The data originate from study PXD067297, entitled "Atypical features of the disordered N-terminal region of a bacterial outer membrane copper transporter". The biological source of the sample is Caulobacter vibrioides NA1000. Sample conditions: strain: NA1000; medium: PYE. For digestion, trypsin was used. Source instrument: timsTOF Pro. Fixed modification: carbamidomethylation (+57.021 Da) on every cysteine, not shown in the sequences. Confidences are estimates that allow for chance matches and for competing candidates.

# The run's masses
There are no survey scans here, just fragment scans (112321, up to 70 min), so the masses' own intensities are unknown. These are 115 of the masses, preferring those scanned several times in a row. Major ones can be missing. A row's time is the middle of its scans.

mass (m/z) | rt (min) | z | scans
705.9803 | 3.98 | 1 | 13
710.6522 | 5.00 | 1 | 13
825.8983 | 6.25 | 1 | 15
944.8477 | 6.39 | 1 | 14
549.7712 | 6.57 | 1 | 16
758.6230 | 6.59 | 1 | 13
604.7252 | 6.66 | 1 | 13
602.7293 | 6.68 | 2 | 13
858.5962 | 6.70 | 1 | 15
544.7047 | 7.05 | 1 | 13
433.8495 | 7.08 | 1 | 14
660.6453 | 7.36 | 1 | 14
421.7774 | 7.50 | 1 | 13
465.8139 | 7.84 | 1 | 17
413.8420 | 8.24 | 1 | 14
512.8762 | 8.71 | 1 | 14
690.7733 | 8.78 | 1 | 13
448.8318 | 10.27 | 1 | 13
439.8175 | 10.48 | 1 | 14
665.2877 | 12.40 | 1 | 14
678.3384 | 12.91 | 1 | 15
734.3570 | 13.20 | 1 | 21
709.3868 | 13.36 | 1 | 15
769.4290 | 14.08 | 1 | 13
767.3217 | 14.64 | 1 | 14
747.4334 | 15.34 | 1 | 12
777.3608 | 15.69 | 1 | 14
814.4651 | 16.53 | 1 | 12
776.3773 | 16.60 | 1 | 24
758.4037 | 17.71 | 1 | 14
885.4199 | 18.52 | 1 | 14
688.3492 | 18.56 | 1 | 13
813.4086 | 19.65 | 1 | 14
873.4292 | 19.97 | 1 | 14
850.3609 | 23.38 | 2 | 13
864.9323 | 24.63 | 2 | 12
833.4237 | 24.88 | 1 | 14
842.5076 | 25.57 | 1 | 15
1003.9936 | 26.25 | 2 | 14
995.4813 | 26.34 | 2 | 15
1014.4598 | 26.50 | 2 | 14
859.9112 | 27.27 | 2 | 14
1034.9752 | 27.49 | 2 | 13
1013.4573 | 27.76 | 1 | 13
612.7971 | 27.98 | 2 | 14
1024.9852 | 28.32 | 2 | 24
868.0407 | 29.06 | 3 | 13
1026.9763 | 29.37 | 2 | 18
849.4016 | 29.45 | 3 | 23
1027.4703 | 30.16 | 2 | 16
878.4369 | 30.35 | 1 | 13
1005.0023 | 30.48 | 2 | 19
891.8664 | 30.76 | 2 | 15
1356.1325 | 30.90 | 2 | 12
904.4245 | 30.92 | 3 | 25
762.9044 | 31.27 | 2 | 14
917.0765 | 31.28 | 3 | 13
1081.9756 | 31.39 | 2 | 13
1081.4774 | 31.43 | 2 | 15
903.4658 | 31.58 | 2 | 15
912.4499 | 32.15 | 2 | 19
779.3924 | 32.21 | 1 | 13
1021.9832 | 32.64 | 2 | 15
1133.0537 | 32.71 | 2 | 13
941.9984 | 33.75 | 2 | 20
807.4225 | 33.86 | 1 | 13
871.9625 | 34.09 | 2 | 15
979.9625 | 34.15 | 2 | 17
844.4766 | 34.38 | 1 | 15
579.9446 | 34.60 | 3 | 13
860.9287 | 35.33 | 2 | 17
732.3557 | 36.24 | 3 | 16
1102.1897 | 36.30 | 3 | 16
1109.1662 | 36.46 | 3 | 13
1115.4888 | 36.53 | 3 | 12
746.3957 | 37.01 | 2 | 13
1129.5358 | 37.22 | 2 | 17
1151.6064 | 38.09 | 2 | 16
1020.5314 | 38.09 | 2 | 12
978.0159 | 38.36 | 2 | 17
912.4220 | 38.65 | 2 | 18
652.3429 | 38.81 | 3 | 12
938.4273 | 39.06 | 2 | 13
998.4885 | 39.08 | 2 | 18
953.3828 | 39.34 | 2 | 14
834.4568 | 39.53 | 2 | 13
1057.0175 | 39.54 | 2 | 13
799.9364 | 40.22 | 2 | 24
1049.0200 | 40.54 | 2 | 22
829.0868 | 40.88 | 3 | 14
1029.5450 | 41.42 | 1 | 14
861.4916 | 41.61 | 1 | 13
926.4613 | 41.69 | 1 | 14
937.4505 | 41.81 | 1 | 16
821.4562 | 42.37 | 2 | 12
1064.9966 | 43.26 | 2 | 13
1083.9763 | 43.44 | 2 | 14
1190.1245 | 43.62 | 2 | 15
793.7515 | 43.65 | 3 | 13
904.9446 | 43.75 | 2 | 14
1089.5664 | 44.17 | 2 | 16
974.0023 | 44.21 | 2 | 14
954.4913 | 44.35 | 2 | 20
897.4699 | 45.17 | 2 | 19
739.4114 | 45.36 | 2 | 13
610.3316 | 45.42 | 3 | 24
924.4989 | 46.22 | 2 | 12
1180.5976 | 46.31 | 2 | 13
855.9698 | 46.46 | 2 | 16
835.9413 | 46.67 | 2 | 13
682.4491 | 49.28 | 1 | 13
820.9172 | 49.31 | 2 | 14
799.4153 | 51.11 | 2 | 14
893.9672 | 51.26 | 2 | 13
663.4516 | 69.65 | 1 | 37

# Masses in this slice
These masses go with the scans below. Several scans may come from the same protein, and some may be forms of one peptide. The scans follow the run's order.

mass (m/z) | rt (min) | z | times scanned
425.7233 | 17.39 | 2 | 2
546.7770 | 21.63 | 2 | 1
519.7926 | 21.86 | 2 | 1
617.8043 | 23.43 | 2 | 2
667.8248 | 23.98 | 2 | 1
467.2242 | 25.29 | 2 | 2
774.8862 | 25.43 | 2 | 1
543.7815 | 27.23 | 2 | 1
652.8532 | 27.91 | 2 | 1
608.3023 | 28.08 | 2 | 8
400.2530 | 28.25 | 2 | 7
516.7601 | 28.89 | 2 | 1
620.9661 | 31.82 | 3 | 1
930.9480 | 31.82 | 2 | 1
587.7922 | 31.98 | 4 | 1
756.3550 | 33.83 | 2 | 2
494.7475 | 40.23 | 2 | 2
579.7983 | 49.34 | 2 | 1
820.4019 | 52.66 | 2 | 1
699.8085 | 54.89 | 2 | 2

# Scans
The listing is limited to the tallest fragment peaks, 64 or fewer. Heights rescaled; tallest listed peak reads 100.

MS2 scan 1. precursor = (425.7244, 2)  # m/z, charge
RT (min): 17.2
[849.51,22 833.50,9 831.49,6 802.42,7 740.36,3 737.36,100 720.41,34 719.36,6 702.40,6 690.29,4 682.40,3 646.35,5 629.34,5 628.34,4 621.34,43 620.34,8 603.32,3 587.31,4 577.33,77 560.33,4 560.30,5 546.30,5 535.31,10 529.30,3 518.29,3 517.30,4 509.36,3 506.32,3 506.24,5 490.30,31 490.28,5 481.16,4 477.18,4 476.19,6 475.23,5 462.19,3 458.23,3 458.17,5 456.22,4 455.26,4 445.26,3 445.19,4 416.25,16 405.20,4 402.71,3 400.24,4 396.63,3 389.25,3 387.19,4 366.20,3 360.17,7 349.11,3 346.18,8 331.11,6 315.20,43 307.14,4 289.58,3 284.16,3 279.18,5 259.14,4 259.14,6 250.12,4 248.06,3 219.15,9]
Suggested sequence: ICSTITR, 45% or ICSTLTR, 45%
I/L variants: identical fragment masses.
Protein: TonB-dependent outer membrane receptor ChvT (chvT, A0A0H3CCA6)
Peaks accounted for (top candidate): 389.25 = y3, 490.30 = y4, 577.33 = y5, 737.36 = y6, 462.19 = b4, 259.14 = y2-NH3, 560.30 = y5-NH3, 719.36 = y6-H2O

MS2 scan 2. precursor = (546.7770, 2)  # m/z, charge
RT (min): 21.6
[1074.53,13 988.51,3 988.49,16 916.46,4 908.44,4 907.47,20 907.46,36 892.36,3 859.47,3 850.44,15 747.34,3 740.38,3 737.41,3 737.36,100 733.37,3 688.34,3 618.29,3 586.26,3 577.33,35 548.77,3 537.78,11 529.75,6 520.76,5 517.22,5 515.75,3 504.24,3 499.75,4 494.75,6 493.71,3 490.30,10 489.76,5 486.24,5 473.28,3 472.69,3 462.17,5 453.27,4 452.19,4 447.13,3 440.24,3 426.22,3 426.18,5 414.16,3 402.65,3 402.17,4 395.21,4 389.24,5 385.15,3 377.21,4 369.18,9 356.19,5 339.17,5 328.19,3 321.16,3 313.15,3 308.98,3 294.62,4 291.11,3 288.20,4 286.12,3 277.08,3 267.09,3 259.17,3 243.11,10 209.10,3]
Suggested sequence: NAGICSTITR, 99%
Protein: TonB-dependent outer membrane receptor ChvT (chvT, A0A0H3CCA6)
Peaks accounted for: 389.24 = y3, 490.30 = y4, 577.33 = y5, 737.36 = y6, 369.18 = y6^2+, 850.44 = y7, 907.46 = y8, 489.76 = y9^2+, 243.11 = b3, 356.19 = b4, 473.28 = y4-NH3, 339.17 = b4-NH3, 537.78 = prec-H2O^2+

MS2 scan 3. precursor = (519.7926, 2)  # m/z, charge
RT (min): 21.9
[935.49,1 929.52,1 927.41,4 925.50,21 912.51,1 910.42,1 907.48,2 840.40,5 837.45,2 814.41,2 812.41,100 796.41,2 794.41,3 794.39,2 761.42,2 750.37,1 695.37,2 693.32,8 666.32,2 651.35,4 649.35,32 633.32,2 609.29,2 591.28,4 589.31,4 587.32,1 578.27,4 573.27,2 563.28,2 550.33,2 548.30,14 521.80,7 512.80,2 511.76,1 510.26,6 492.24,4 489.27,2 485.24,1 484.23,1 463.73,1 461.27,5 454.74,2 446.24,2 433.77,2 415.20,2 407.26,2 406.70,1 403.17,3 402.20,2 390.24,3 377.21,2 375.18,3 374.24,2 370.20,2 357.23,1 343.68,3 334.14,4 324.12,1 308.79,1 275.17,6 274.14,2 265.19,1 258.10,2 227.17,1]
Suggested sequence: IIYTSSVAGK, 99%
Protein: TonB-dependent outer membrane receptor ChvT (chvT, A0A0H3CCA6)
Peaks accounted for: 275.17 = y3, 374.24 = y4, 461.27 = y5, 548.30 = y6, 649.35 = y7, 812.41 = y8, 406.70 = y8^2+, 925.50 = y9, 390.24 = b3, 794.41 = y8-H2O, 907.48 = y9-H2O, 454.74 = y9-NH3^2+, 274.14 = int(SSV)

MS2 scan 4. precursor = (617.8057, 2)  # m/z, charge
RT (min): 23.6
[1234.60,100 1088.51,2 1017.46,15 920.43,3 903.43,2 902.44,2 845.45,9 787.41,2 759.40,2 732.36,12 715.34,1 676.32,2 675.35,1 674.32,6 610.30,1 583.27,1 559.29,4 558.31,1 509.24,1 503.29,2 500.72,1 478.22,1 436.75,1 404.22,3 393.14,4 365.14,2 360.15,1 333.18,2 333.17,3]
Suggested sequence: GTRPFDIDDAK, 99%
Protein: TonB-dependent outer membrane receptor ChvT (chvT, A0A0H3CCA6)
Peaks accounted for: 333.17 = y3, 676.32 = y6, 920.43 = y8, 559.29 = b5, 674.32 = b6, 787.41 = b7, 902.44 = b8, 1017.46 = b9, 509.24 = b9^2+, 1088.51 = b10, 500.72 = b9-NH3^2+, 1234.60 = prec, 360.15 = int(PFD)

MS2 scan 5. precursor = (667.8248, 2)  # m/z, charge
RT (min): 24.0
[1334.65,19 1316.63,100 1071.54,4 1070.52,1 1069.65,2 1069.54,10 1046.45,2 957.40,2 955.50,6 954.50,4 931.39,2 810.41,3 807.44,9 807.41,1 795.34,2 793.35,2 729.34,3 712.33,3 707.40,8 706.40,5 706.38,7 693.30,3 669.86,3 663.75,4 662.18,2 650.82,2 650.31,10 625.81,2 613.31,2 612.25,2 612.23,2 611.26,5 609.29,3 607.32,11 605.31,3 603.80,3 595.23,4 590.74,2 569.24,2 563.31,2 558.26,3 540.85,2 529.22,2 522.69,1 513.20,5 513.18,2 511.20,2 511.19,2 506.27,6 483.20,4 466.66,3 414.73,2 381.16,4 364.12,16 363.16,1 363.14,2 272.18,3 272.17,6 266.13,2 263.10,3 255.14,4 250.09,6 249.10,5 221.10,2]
Suggested sequence: QHDFTVTYAPR, 99%
Protein: TonB-dependent outer membrane receptor ChvT (chvT, A0A0H3CCA6)
Peaks accounted for: 272.17 = y2, 506.27 = y4, 607.32 = y5, 706.40 = y6, 807.44 = y7, 954.50 = y8, 1069.54 = y9, 603.80 = y10^2+, 266.13 = b2, 381.16 = b3, 255.14 = y2-NH3, 249.10 = b2-NH3, 363.14 = b3-H2O, 364.12 = b3-NH3, 511.19 = b4-NH3, 611.26 = b5-H2O, 612.25 = b5-NH3, 1046.45 = b9-NH3, 1334.65 = prec

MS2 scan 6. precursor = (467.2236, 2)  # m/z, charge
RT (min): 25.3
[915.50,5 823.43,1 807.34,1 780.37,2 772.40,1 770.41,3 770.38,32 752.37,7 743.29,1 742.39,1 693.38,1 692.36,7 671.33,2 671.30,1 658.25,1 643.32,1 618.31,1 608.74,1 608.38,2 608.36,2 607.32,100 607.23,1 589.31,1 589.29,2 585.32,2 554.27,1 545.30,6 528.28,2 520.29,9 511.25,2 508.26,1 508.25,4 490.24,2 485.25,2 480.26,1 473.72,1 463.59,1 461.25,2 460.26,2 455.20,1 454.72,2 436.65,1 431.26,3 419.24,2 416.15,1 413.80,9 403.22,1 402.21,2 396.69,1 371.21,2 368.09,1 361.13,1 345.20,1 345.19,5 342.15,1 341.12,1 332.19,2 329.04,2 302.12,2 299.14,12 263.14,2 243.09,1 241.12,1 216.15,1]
Suggested sequence: YYSTRPF, 99%
Protein: TonB-dependent outer membrane receptor ChvT (chvT, A0A0H3CCA6)
Peaks accounted for: 263.14 = y2, 419.24 = y3, 520.29 = y4, 607.32 = y5, 770.38 = y6, 671.30 = b5, 402.21 = y3-NH3, 589.31 = y5-H2O, 752.37 = y6-H2O, 299.14 = a2, 643.32 = a5, 345.19 = int(STR), 508.25 = int(YSTR)

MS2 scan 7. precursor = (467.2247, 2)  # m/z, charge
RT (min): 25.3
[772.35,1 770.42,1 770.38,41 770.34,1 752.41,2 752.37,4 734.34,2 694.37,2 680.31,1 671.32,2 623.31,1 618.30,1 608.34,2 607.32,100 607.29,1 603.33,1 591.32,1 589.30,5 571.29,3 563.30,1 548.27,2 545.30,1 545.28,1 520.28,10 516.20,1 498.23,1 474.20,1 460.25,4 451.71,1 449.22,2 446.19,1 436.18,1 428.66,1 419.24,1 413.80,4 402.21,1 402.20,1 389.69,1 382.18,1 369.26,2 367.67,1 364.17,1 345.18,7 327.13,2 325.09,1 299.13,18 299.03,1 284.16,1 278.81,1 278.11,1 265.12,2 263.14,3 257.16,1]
The same precursor as scan 6 and at about the same time. Shared peaks include that scan's b5, y2, y3, y4, y5 and y6.
Suggested sequence: YYSTRPF, 99%
Protein: TonB-dependent outer membrane receptor ChvT (chvT, A0A0H3CCA6)
Peaks accounted for: 263.14 = y2, 419.24 = y3, 520.28 = y4, 607.32 = y5, 770.38 = y6, 327.13 = b2, 671.32 = b5, 402.21 = y3-NH3, 589.30 = y5-H2O, 752.37 = y6-H2O, 299.13 = a2

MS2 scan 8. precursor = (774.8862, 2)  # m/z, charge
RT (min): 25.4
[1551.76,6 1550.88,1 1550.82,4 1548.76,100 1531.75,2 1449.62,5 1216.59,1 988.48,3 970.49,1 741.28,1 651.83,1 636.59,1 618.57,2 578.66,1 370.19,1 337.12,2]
Suggested sequence: LSNGTRPFDIDDAK, 60%
Protein: TonB-dependent outer membrane receptor ChvT (chvT, A0A0H3CCA6), if the peptide is right
Peaks accounted for: 988.48 = b9, 1216.59 = b11, 970.49 = b9-H2O, 1548.76 = prec

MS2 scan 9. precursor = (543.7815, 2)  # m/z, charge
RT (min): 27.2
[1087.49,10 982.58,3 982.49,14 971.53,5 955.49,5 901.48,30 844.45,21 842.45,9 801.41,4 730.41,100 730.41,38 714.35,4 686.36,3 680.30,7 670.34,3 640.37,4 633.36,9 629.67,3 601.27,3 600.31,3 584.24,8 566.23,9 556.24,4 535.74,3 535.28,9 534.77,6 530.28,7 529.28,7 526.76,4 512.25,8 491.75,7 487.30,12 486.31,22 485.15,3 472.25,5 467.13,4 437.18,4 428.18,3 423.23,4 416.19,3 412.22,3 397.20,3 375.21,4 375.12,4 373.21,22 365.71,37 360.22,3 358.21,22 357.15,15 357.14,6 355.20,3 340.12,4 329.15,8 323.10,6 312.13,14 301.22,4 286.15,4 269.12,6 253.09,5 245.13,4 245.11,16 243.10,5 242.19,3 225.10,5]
Suggested sequence: NAGNPFLKPE, 99%
Protein: TonB-dependent outer membrane receptor ChvT (chvT, A0A0H3CCA6)
Peaks accounted for: 245.11 = y2, 373.21 = y3, 633.36 = y5, 730.41 = y6, 365.71 = y6^2+, 844.45 = y7, 901.48 = y8, 243.10 = b3, 357.15 = b4, 601.27 = b6, 714.35 = b7, 842.45 = b8, 355.20 = y3-H2O, 955.49 = y9-NH3, 225.10 = b3-H2O, 340.12 = b4-NH3, 437.18 = b5-NH3, 584.24 = b6-NH3, 329.15 = a4, 686.36 = a7, 534.77 = prec-H2O^2+, 535.28 = prec-NH3^2+, 242.19 = int(LK), 245.13 = int(PF), 269.12 = int(GNP), 358.21 = int(PFL), 416.19 = int(GNPF), 486.31 = int(PFLK)

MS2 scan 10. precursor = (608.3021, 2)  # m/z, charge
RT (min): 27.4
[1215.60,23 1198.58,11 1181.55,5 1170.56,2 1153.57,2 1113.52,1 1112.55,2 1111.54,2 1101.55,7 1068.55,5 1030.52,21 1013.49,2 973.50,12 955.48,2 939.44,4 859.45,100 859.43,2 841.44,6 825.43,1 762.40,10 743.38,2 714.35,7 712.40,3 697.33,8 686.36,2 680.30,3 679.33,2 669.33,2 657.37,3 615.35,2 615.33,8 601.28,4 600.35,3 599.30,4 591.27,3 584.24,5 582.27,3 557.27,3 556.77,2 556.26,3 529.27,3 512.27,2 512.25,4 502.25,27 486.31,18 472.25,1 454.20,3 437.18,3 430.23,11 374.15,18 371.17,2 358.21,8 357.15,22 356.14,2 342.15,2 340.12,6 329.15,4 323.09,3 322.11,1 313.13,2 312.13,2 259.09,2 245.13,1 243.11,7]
Relative to scan 9, this peptide measures about 129.04 Da heavier. Shared peaks include that scan's b3, b4, b6 and b7. Moved by the same mass, divided by the ion's charge: that scan's y2 to 374.15 (y3 here), y3 to 502.25 (y4 here), y5 to 762.40 (y6 here), y6 to 859.45 (y7 here), y6^2+ to 430.23 (y7^2+ here).
Suggested sequence: NAGNPFLKPEE, 99%
Protein: TonB-dependent outer membrane receptor ChvT (chvT, A0A0H3CCA6)
Peaks accounted for: 374.15 = y3, 502.25 = y4, 615.33 = y5, 762.40 = y6, 859.45 = y7, 430.23 = y7^2+, 973.50 = y8, 1030.52 = y9, 1101.55 = y10, 243.11 = b3, 357.15 = b4, 454.20 = b5, 601.28 = b6, 714.35 = b7, 1068.55 = b10, 259.09 = y2-H2O, 356.14 = y3-H2O, 841.44 = y7-H2O, 955.48 = y8-H2O, 1013.49 = y9-NH3, 340.12 = b4-NH3, 437.18 = b5-NH3, 584.24 = b6-NH3, 697.33 = b7-NH3, 825.43 = b8-NH3, 329.15 = a4, 686.36 = a7, 599.30 = prec-H2O^2+, 1215.60 = prec, 245.13 = int(PF), 358.21 = int(PFL), 486.31 = int(PFLK), 712.40 = int(PFLKPE)

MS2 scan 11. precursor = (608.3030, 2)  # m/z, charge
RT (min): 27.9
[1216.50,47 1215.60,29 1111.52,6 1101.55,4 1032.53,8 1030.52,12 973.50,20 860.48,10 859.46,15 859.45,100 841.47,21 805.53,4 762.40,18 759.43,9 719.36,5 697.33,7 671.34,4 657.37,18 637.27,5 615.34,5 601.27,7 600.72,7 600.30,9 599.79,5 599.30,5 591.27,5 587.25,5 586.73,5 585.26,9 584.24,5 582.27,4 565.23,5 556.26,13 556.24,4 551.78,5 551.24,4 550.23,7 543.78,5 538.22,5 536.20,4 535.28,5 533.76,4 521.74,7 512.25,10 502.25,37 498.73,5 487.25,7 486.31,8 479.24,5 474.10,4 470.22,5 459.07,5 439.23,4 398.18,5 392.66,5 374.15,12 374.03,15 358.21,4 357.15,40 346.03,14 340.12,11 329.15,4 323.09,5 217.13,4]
Same precursor as scan 10 and at about the same time. The peaks in common include scan 10's y3, y4, y5, y6, y7, y8, y9 and y10.
Suggested sequence: NAGNPFLKPEE, 99%
Protein: TonB-dependent outer membrane receptor ChvT (chvT, A0A0H3CCA6)
Peaks accounted for: 374.15 = y3, 502.25 = y4, 615.34 = y5, 762.40 = y6, 859.46 = y7, 973.50 = y8, 487.25 = y8^2+, 1030.52 = y9, 1101.55 = y10, 357.15 = b4, 601.27 = b6, 340.12 = b4-NH3, 584.24 = b6-NH3, 697.33 = b7-NH3, 599.30 = prec-H2O^2+, 599.79 = prec-NH3^2+, 1215.60 = prec, 358.21 = int(PFL), 486.31 = int(PFLK)

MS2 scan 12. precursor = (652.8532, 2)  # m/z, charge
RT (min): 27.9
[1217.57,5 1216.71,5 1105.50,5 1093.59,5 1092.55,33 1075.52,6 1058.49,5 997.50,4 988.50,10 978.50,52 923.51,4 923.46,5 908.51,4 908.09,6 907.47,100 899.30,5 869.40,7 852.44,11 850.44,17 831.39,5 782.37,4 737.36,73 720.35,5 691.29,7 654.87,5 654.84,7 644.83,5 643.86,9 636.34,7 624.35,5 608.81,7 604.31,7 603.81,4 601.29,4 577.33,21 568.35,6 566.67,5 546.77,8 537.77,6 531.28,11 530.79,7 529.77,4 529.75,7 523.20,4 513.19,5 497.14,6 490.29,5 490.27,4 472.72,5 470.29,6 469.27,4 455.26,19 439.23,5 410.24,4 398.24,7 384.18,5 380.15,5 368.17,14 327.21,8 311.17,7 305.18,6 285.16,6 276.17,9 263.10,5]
Compared with scan 2, this peptide measures about 212.15 Da heavier. The peaks in common include scan 2's y4, y5, y6, y7 and y8. Moved by the same mass: scan 2's b3 to 455.26 (b5 here), b4 to 568.35 (b6 here).
Suggested sequence: VLNAGICSTITR, 99%
Protein: TonB-dependent outer membrane receptor ChvT (chvT, A0A0H3CCA6)
Peaks accounted for: 276.17 = y2, 490.29 = y4, 577.33 = y5, 737.36 = y6, 850.44 = y7, 907.47 = y8, 978.50 = y9, 1092.55 = y10, 546.77 = y10^2+, 327.21 = b3, 398.24 = b4, 455.26 = b5, 568.35 = b6, 720.35 = y6-NH3, 1075.52 = y10-NH3, 537.77 = y10-H2O^2+

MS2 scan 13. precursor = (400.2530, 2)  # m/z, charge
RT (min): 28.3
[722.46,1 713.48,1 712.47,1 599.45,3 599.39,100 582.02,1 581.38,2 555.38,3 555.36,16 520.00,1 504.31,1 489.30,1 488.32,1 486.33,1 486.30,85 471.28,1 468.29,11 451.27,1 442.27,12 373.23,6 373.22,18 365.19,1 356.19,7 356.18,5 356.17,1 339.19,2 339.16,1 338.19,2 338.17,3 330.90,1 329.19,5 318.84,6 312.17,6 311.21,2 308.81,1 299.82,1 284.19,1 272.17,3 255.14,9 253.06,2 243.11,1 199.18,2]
Suggested sequence: SLIITPR, 99%
Protein: TonB-dependent outer membrane receptor ChvT (chvT, A0A0H3CCA6)
Peaks accounted for: 272.17 = y2, 373.22 = y3, 486.30 = y4, 599.39 = y5, 712.47 = y6, 255.14 = y2-NH3, 356.19 = y3-NH3, 468.29 = y4-H2O, 581.38 = y5-H2O

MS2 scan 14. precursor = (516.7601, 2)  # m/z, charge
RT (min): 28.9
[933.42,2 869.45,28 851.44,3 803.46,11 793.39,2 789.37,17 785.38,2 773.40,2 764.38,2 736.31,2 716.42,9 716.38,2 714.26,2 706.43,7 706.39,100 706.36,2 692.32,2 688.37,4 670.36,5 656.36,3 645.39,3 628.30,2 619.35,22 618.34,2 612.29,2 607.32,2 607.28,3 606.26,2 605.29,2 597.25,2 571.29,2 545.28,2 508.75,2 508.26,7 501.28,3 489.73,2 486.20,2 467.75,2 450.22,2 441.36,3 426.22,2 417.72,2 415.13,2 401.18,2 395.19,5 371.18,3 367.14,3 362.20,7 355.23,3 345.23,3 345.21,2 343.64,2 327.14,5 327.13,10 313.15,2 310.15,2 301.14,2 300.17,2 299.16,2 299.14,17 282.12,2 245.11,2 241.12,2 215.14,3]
Compared with scan 7, this peptide measures about 99.07 Da heavier. Shared peaks include scan 7's b2. Shifted by that mass: scan 7's y2 to 362.20 (y3 here), y4 to 619.35 (y5 here), y5 to 706.39 (y6 here), y6 to 869.45 (y7 here).
Suggested sequence: YYSTRPFV, 95%
Protein: TonB-dependent outer membrane receptor ChvT (chvT, A0A0H3CCA6)
Peaks accounted for: 362.20 = y3, 619.35 = y5, 706.39 = y6, 869.45 = y7, 327.14 = b2, 501.28 = y4-NH3, 688.37 = y6-H2O, 851.44 = y7-H2O, 426.22 = y7-H2O^2+, 299.14 = a2

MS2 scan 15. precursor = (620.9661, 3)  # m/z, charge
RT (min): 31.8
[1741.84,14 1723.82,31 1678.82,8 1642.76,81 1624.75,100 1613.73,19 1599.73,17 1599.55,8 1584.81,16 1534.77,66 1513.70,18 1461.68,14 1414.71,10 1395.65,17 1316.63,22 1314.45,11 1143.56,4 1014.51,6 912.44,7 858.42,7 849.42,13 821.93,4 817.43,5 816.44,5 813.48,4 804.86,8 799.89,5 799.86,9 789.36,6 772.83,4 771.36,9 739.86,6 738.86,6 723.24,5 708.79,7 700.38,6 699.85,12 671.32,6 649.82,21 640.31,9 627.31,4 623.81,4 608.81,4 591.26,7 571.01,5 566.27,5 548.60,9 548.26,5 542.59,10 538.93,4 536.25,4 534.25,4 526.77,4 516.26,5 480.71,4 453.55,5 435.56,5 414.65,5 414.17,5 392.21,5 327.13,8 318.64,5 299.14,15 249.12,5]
Suggested sequence: YYSTRPFVQHDFTVT, 99%
Protein: TonB-dependent outer membrane receptor ChvT (chvT, A0A0H3CCA6)
Peaks accounted for: 1534.77 = y13, 849.42 = y14^2+, 414.17 = b3, 671.32 = b5, 1014.51 = b8, 640.31 = b10^2+, 771.36 = b12^2+, 1642.76 = b13, 1741.84 = b14, 1624.75 = b13-H2O, 1723.82 = b14-H2O, 299.14 = a2

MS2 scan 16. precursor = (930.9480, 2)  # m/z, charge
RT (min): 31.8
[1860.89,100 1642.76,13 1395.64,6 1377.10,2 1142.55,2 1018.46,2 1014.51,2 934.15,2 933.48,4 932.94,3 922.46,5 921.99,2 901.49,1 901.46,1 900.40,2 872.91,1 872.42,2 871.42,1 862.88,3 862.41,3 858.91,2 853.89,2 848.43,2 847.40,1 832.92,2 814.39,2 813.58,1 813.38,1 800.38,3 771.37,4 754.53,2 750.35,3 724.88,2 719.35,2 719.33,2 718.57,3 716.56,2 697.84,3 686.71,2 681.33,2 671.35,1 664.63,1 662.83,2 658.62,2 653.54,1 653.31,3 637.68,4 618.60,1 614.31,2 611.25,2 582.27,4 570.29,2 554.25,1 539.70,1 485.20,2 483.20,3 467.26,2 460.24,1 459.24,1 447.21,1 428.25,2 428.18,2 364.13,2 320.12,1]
The same neutral mass as scan 15, at another charge and at about the same time. The peaks in common include scan 15's b8, b12^2+ and b13.
Suggested sequence: YYSTRPFVQHDFTVT, 99%
Protein: TonB-dependent outer membrane receptor ChvT (chvT, A0A0H3CCA6)
Peaks accounted for: 467.26 = y4, 582.27 = y5, 719.33 = y6, 847.40 = y7, 1014.51 = b8, 1142.55 = b9, 697.84 = b11^2+, 771.37 = b12^2+, 1642.76 = b13, 871.42 = b14^2+, 653.31 = b5-H2O, 750.35 = b6-H2O, 813.38 = b13-NH3^2+, 862.41 = b14-H2O^2+, 1860.89 = prec

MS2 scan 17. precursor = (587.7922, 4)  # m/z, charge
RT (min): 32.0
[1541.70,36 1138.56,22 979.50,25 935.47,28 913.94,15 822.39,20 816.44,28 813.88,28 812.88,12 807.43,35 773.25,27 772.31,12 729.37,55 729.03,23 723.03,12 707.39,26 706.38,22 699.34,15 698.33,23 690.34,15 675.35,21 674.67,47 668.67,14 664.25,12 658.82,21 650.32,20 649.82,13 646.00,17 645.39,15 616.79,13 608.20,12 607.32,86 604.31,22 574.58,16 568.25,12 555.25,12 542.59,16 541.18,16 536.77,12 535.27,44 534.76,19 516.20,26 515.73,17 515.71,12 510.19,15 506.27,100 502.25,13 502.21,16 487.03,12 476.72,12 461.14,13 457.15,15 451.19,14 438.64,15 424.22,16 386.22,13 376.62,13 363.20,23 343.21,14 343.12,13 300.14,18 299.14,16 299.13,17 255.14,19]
Compared with scan 5, the neutral mass is about 1013.50 Da heavier. Shared peaks include scan 5's y4, y5, y6 and y7.
Suggested sequence: YYSTRPFVQHDFTVTYAPR, 90%
Protein: TonB-dependent outer membrane receptor ChvT (chvT, A0A0H3CCA6)
Peaks accounted for: 343.21 = y3, 506.27 = y4, 607.32 = y5, 706.38 = y6, 807.43 = y7, 535.27 = y9^2+, 674.67 = y17^3+, 729.03 = y18^3+, 1541.70 = b12, 255.14 = y2-NH3, 658.82 = y11-H2O^2+, 812.88 = b13-H2O^2+, 729.37 = y18^3+ iso1

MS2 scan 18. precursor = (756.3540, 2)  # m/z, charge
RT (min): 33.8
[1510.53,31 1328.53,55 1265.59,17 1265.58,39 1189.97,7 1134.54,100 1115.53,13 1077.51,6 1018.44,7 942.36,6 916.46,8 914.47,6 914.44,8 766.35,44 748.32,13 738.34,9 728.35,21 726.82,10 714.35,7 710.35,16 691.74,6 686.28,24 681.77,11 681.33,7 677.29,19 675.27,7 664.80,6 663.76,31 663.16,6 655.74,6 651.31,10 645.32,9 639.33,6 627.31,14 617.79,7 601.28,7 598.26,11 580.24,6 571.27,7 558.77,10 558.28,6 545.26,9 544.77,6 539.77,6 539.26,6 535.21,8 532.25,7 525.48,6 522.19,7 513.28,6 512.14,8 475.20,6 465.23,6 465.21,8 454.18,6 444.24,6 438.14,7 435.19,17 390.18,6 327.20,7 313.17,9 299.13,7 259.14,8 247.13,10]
Suggested sequence: IGGTASGTTPAYGMID, 90%
Protein: TonB-dependent outer membrane receptor ChvT (chvT, A0A0H3CCA6)
Peaks accounted for: 247.13 = y2, 435.19 = y4, 598.26 = y5, 766.35 = y7, 645.32 = b8, 914.47 = b11, 1077.51 = b12, 1134.54 = b13, 1265.58 = b14, 580.24 = y5-H2O, 748.32 = y7-H2O, 627.31 = b8-H2O, 728.35 = b9-H2O

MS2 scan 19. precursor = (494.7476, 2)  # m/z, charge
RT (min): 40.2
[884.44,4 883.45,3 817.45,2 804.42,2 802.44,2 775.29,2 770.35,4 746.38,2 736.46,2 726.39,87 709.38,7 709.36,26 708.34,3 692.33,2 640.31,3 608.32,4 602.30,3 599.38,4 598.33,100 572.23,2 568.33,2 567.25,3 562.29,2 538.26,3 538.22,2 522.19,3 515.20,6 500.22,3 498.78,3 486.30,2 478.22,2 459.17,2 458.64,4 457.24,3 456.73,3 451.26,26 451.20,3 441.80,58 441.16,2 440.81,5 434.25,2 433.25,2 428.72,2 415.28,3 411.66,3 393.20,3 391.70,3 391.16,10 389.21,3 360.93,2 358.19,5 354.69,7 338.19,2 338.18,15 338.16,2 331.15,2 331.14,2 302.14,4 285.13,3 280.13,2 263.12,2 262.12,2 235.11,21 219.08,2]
Suggested sequence: DFQFLYR, 90%
Protein: TonB-dependent outer membrane receptor ChvT (chvT, A0A0H3CCA6)
Peaks accounted for: 338.18 = y2, 451.26 = y3, 598.33 = y4, 726.39 = y5, 391.16 = b3, 538.22 = b4, 433.25 = y3-H2O, 709.36 = y5-NH3, 428.72 = y6-NH3^2+, 235.11 = a2

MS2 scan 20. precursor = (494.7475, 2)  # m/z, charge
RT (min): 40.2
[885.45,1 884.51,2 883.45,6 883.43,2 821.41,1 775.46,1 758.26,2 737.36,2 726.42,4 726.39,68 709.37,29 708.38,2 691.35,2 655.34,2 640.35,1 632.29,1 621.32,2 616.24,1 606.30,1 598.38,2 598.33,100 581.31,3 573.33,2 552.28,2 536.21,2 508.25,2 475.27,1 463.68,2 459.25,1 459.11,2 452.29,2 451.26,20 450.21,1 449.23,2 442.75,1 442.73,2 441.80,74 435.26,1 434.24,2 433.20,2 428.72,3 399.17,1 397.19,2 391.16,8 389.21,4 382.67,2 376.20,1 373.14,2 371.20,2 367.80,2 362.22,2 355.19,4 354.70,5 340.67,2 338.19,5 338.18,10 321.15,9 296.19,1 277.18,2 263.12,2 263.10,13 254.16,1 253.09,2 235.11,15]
Same precursor as scan 19 and at about the same time. The peaks in common include that scan's b3, y2, y3, y4 and y5.
Suggested sequence: DFQFLYR, 95%
Protein: TonB-dependent outer membrane receptor ChvT (chvT, A0A0H3CCA6)
Peaks accounted for: 338.18 = y2, 451.26 = y3, 598.33 = y4, 726.39 = y5, 263.10 = b2, 391.16 = b3, 321.15 = y2-NH3, 434.24 = y3-NH3, 581.31 = y4-NH3, 709.37 = y5-NH3, 355.19 = y5-NH3^2+, 428.72 = y6-NH3^2+, 373.14 = b3-H2O, 235.11 = a2, 389.21 = int(QFL), 552.28 = int(QFLY)

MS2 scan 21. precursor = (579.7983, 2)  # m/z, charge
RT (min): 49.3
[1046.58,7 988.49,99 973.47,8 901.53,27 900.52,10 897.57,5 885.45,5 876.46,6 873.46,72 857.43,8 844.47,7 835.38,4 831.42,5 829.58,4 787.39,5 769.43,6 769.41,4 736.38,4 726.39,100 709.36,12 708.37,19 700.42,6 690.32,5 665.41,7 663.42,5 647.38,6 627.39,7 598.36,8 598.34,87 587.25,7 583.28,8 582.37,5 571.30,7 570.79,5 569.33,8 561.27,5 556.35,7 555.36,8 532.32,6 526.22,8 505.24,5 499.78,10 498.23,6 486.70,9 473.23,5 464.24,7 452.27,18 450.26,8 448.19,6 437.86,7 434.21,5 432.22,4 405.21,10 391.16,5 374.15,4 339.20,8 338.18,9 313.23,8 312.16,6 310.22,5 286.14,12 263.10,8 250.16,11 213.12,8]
Against scan 19, this peptide measures about 170.10 Da heavier. Shared peaks include that scan's y2, y4 and y5. Shifted by that mass: that scan's b3 to 561.27 (b5 here).
Suggested sequence: GIDFQFLYR, 99%
Protein: TonB-dependent outer membrane receptor ChvT (chvT, A0A0H3CCA6)
Peaks accounted for: 338.18 = y2, 598.34 = y4, 726.39 = y5, 873.46 = y6, 988.49 = y7, 286.14 = b3, 561.27 = b5, 709.36 = y5-NH3, 690.32 = b6-H2O, 570.79 = prec-H2O^2+, 571.30 = prec-NH3^2+

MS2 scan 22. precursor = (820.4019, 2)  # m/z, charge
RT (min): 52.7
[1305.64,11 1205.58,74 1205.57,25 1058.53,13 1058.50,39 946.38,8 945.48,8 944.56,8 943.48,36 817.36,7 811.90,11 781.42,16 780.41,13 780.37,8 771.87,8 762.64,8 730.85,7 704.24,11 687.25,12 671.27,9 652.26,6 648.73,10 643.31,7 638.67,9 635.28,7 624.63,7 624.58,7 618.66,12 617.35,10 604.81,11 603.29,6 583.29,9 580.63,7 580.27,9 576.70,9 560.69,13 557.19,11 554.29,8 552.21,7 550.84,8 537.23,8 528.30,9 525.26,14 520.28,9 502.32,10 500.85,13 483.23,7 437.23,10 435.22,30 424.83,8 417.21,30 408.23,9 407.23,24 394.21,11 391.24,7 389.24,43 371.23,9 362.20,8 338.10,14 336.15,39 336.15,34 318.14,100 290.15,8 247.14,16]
Suggested sequence: STFVFDYYDIEIK, 99%
Protein: TonB-dependent outer membrane receptor ChvT (chvT, A0A0H3CCA6)
Peaks accounted for: 389.24 = y3, 502.32 = y4, 617.35 = y5, 780.41 = y6, 943.48 = y7, 1058.50 = y8, 1205.57 = y9, 603.29 = y9^2+, 336.15 = b3, 435.22 = b4, 371.23 = y3-H2O, 318.14 = b3-H2O, 417.21 = b4-H2O, 407.23 = a4, 247.14 = int(FV), 557.19 = int(DYYD)

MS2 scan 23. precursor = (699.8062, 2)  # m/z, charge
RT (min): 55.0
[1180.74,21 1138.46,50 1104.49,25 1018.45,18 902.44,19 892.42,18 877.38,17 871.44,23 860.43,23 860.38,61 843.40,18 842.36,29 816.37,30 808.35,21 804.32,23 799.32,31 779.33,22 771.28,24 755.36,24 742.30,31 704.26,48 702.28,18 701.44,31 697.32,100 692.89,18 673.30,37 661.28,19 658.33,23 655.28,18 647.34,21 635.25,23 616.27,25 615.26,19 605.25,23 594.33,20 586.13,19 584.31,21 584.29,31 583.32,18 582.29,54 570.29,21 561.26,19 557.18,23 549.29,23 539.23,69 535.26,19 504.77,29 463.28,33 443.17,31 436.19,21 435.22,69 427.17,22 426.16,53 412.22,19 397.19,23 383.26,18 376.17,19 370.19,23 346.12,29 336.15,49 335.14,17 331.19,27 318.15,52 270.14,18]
Relative to scan 22, the neutral mass is about 241.19 Da lighter. Recurring here: scan 22's b3 and b4. Shifted by that mass: scan 22's y6 to 539.23 (y4 here), y7 to 702.28 (y5 here).
Suggested sequence: STFVFDYYDIE, 99%
Protein: TonB-dependent outer membrane receptor ChvT (chvT, A0A0H3CCA6)
Peaks accounted for: 376.17 = y3, 539.23 = y4, 702.28 = y5, 336.15 = b3, 435.22 = b4, 582.29 = b5, 697.32 = b6, 860.38 = b7, 1138.46 = b9, 799.32 = y6-H2O, 318.15 = b3-H2O, 842.36 = b7-H2O, 426.16 = int(FDY), 557.18 = int(DYYD)

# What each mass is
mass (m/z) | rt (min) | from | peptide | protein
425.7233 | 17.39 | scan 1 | ICSTITR (I or L uncertain) | chvT
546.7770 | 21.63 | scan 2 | NAGICSTITR | chvT
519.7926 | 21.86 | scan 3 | IIYTSSVAGK | chvT
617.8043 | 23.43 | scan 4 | GTRPFDIDDAK | chvT
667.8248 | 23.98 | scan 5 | QHDFTVTYAPR | chvT
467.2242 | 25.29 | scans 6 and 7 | YYSTRPF | chvT
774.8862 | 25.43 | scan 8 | LSNGTRPFDIDDAK (uncertain) | chvT, if the peptide is right
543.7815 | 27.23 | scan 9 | NAGNPFLKPE | chvT
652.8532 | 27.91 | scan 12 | VLNAGICSTITR | chvT
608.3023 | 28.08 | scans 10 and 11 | NAGNPFLKPEE | chvT
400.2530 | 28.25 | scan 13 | SLIITPR | chvT
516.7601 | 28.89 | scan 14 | YYSTRPFV | chvT
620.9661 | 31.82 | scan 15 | YYSTRPFVQHDFTVT | chvT
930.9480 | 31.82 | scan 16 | YYSTRPFVQHDFTVT | chvT
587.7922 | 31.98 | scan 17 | YYSTRPFVQHDFTVTYAPR | chvT
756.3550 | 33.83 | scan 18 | IGGTASGTTPAYGMID | chvT
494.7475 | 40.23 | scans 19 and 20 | DFQFLYR | chvT
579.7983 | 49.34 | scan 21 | GIDFQFLYR | chvT
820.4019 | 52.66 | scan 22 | STFVFDYYDIEIK | chvT
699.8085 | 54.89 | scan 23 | STFVFDYYDIE | chvT

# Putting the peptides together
- Scans 1, 2, 3, 4, 5, 6, 7, 9, 10, 11, 12, 13, 14, 15, 16, 17, 18, 19, 20, 21, 22 and 23: 18 peptides of TonB-dependent outer membrane receptor ChvT (chvT, A0A0H3CCA6). These scans cover residues 810-830, 837-843, 848-860, 880-907, 922-930, 1011-1021 and 1031-1049 of its 1093 residues. Scan 8 may belong here too.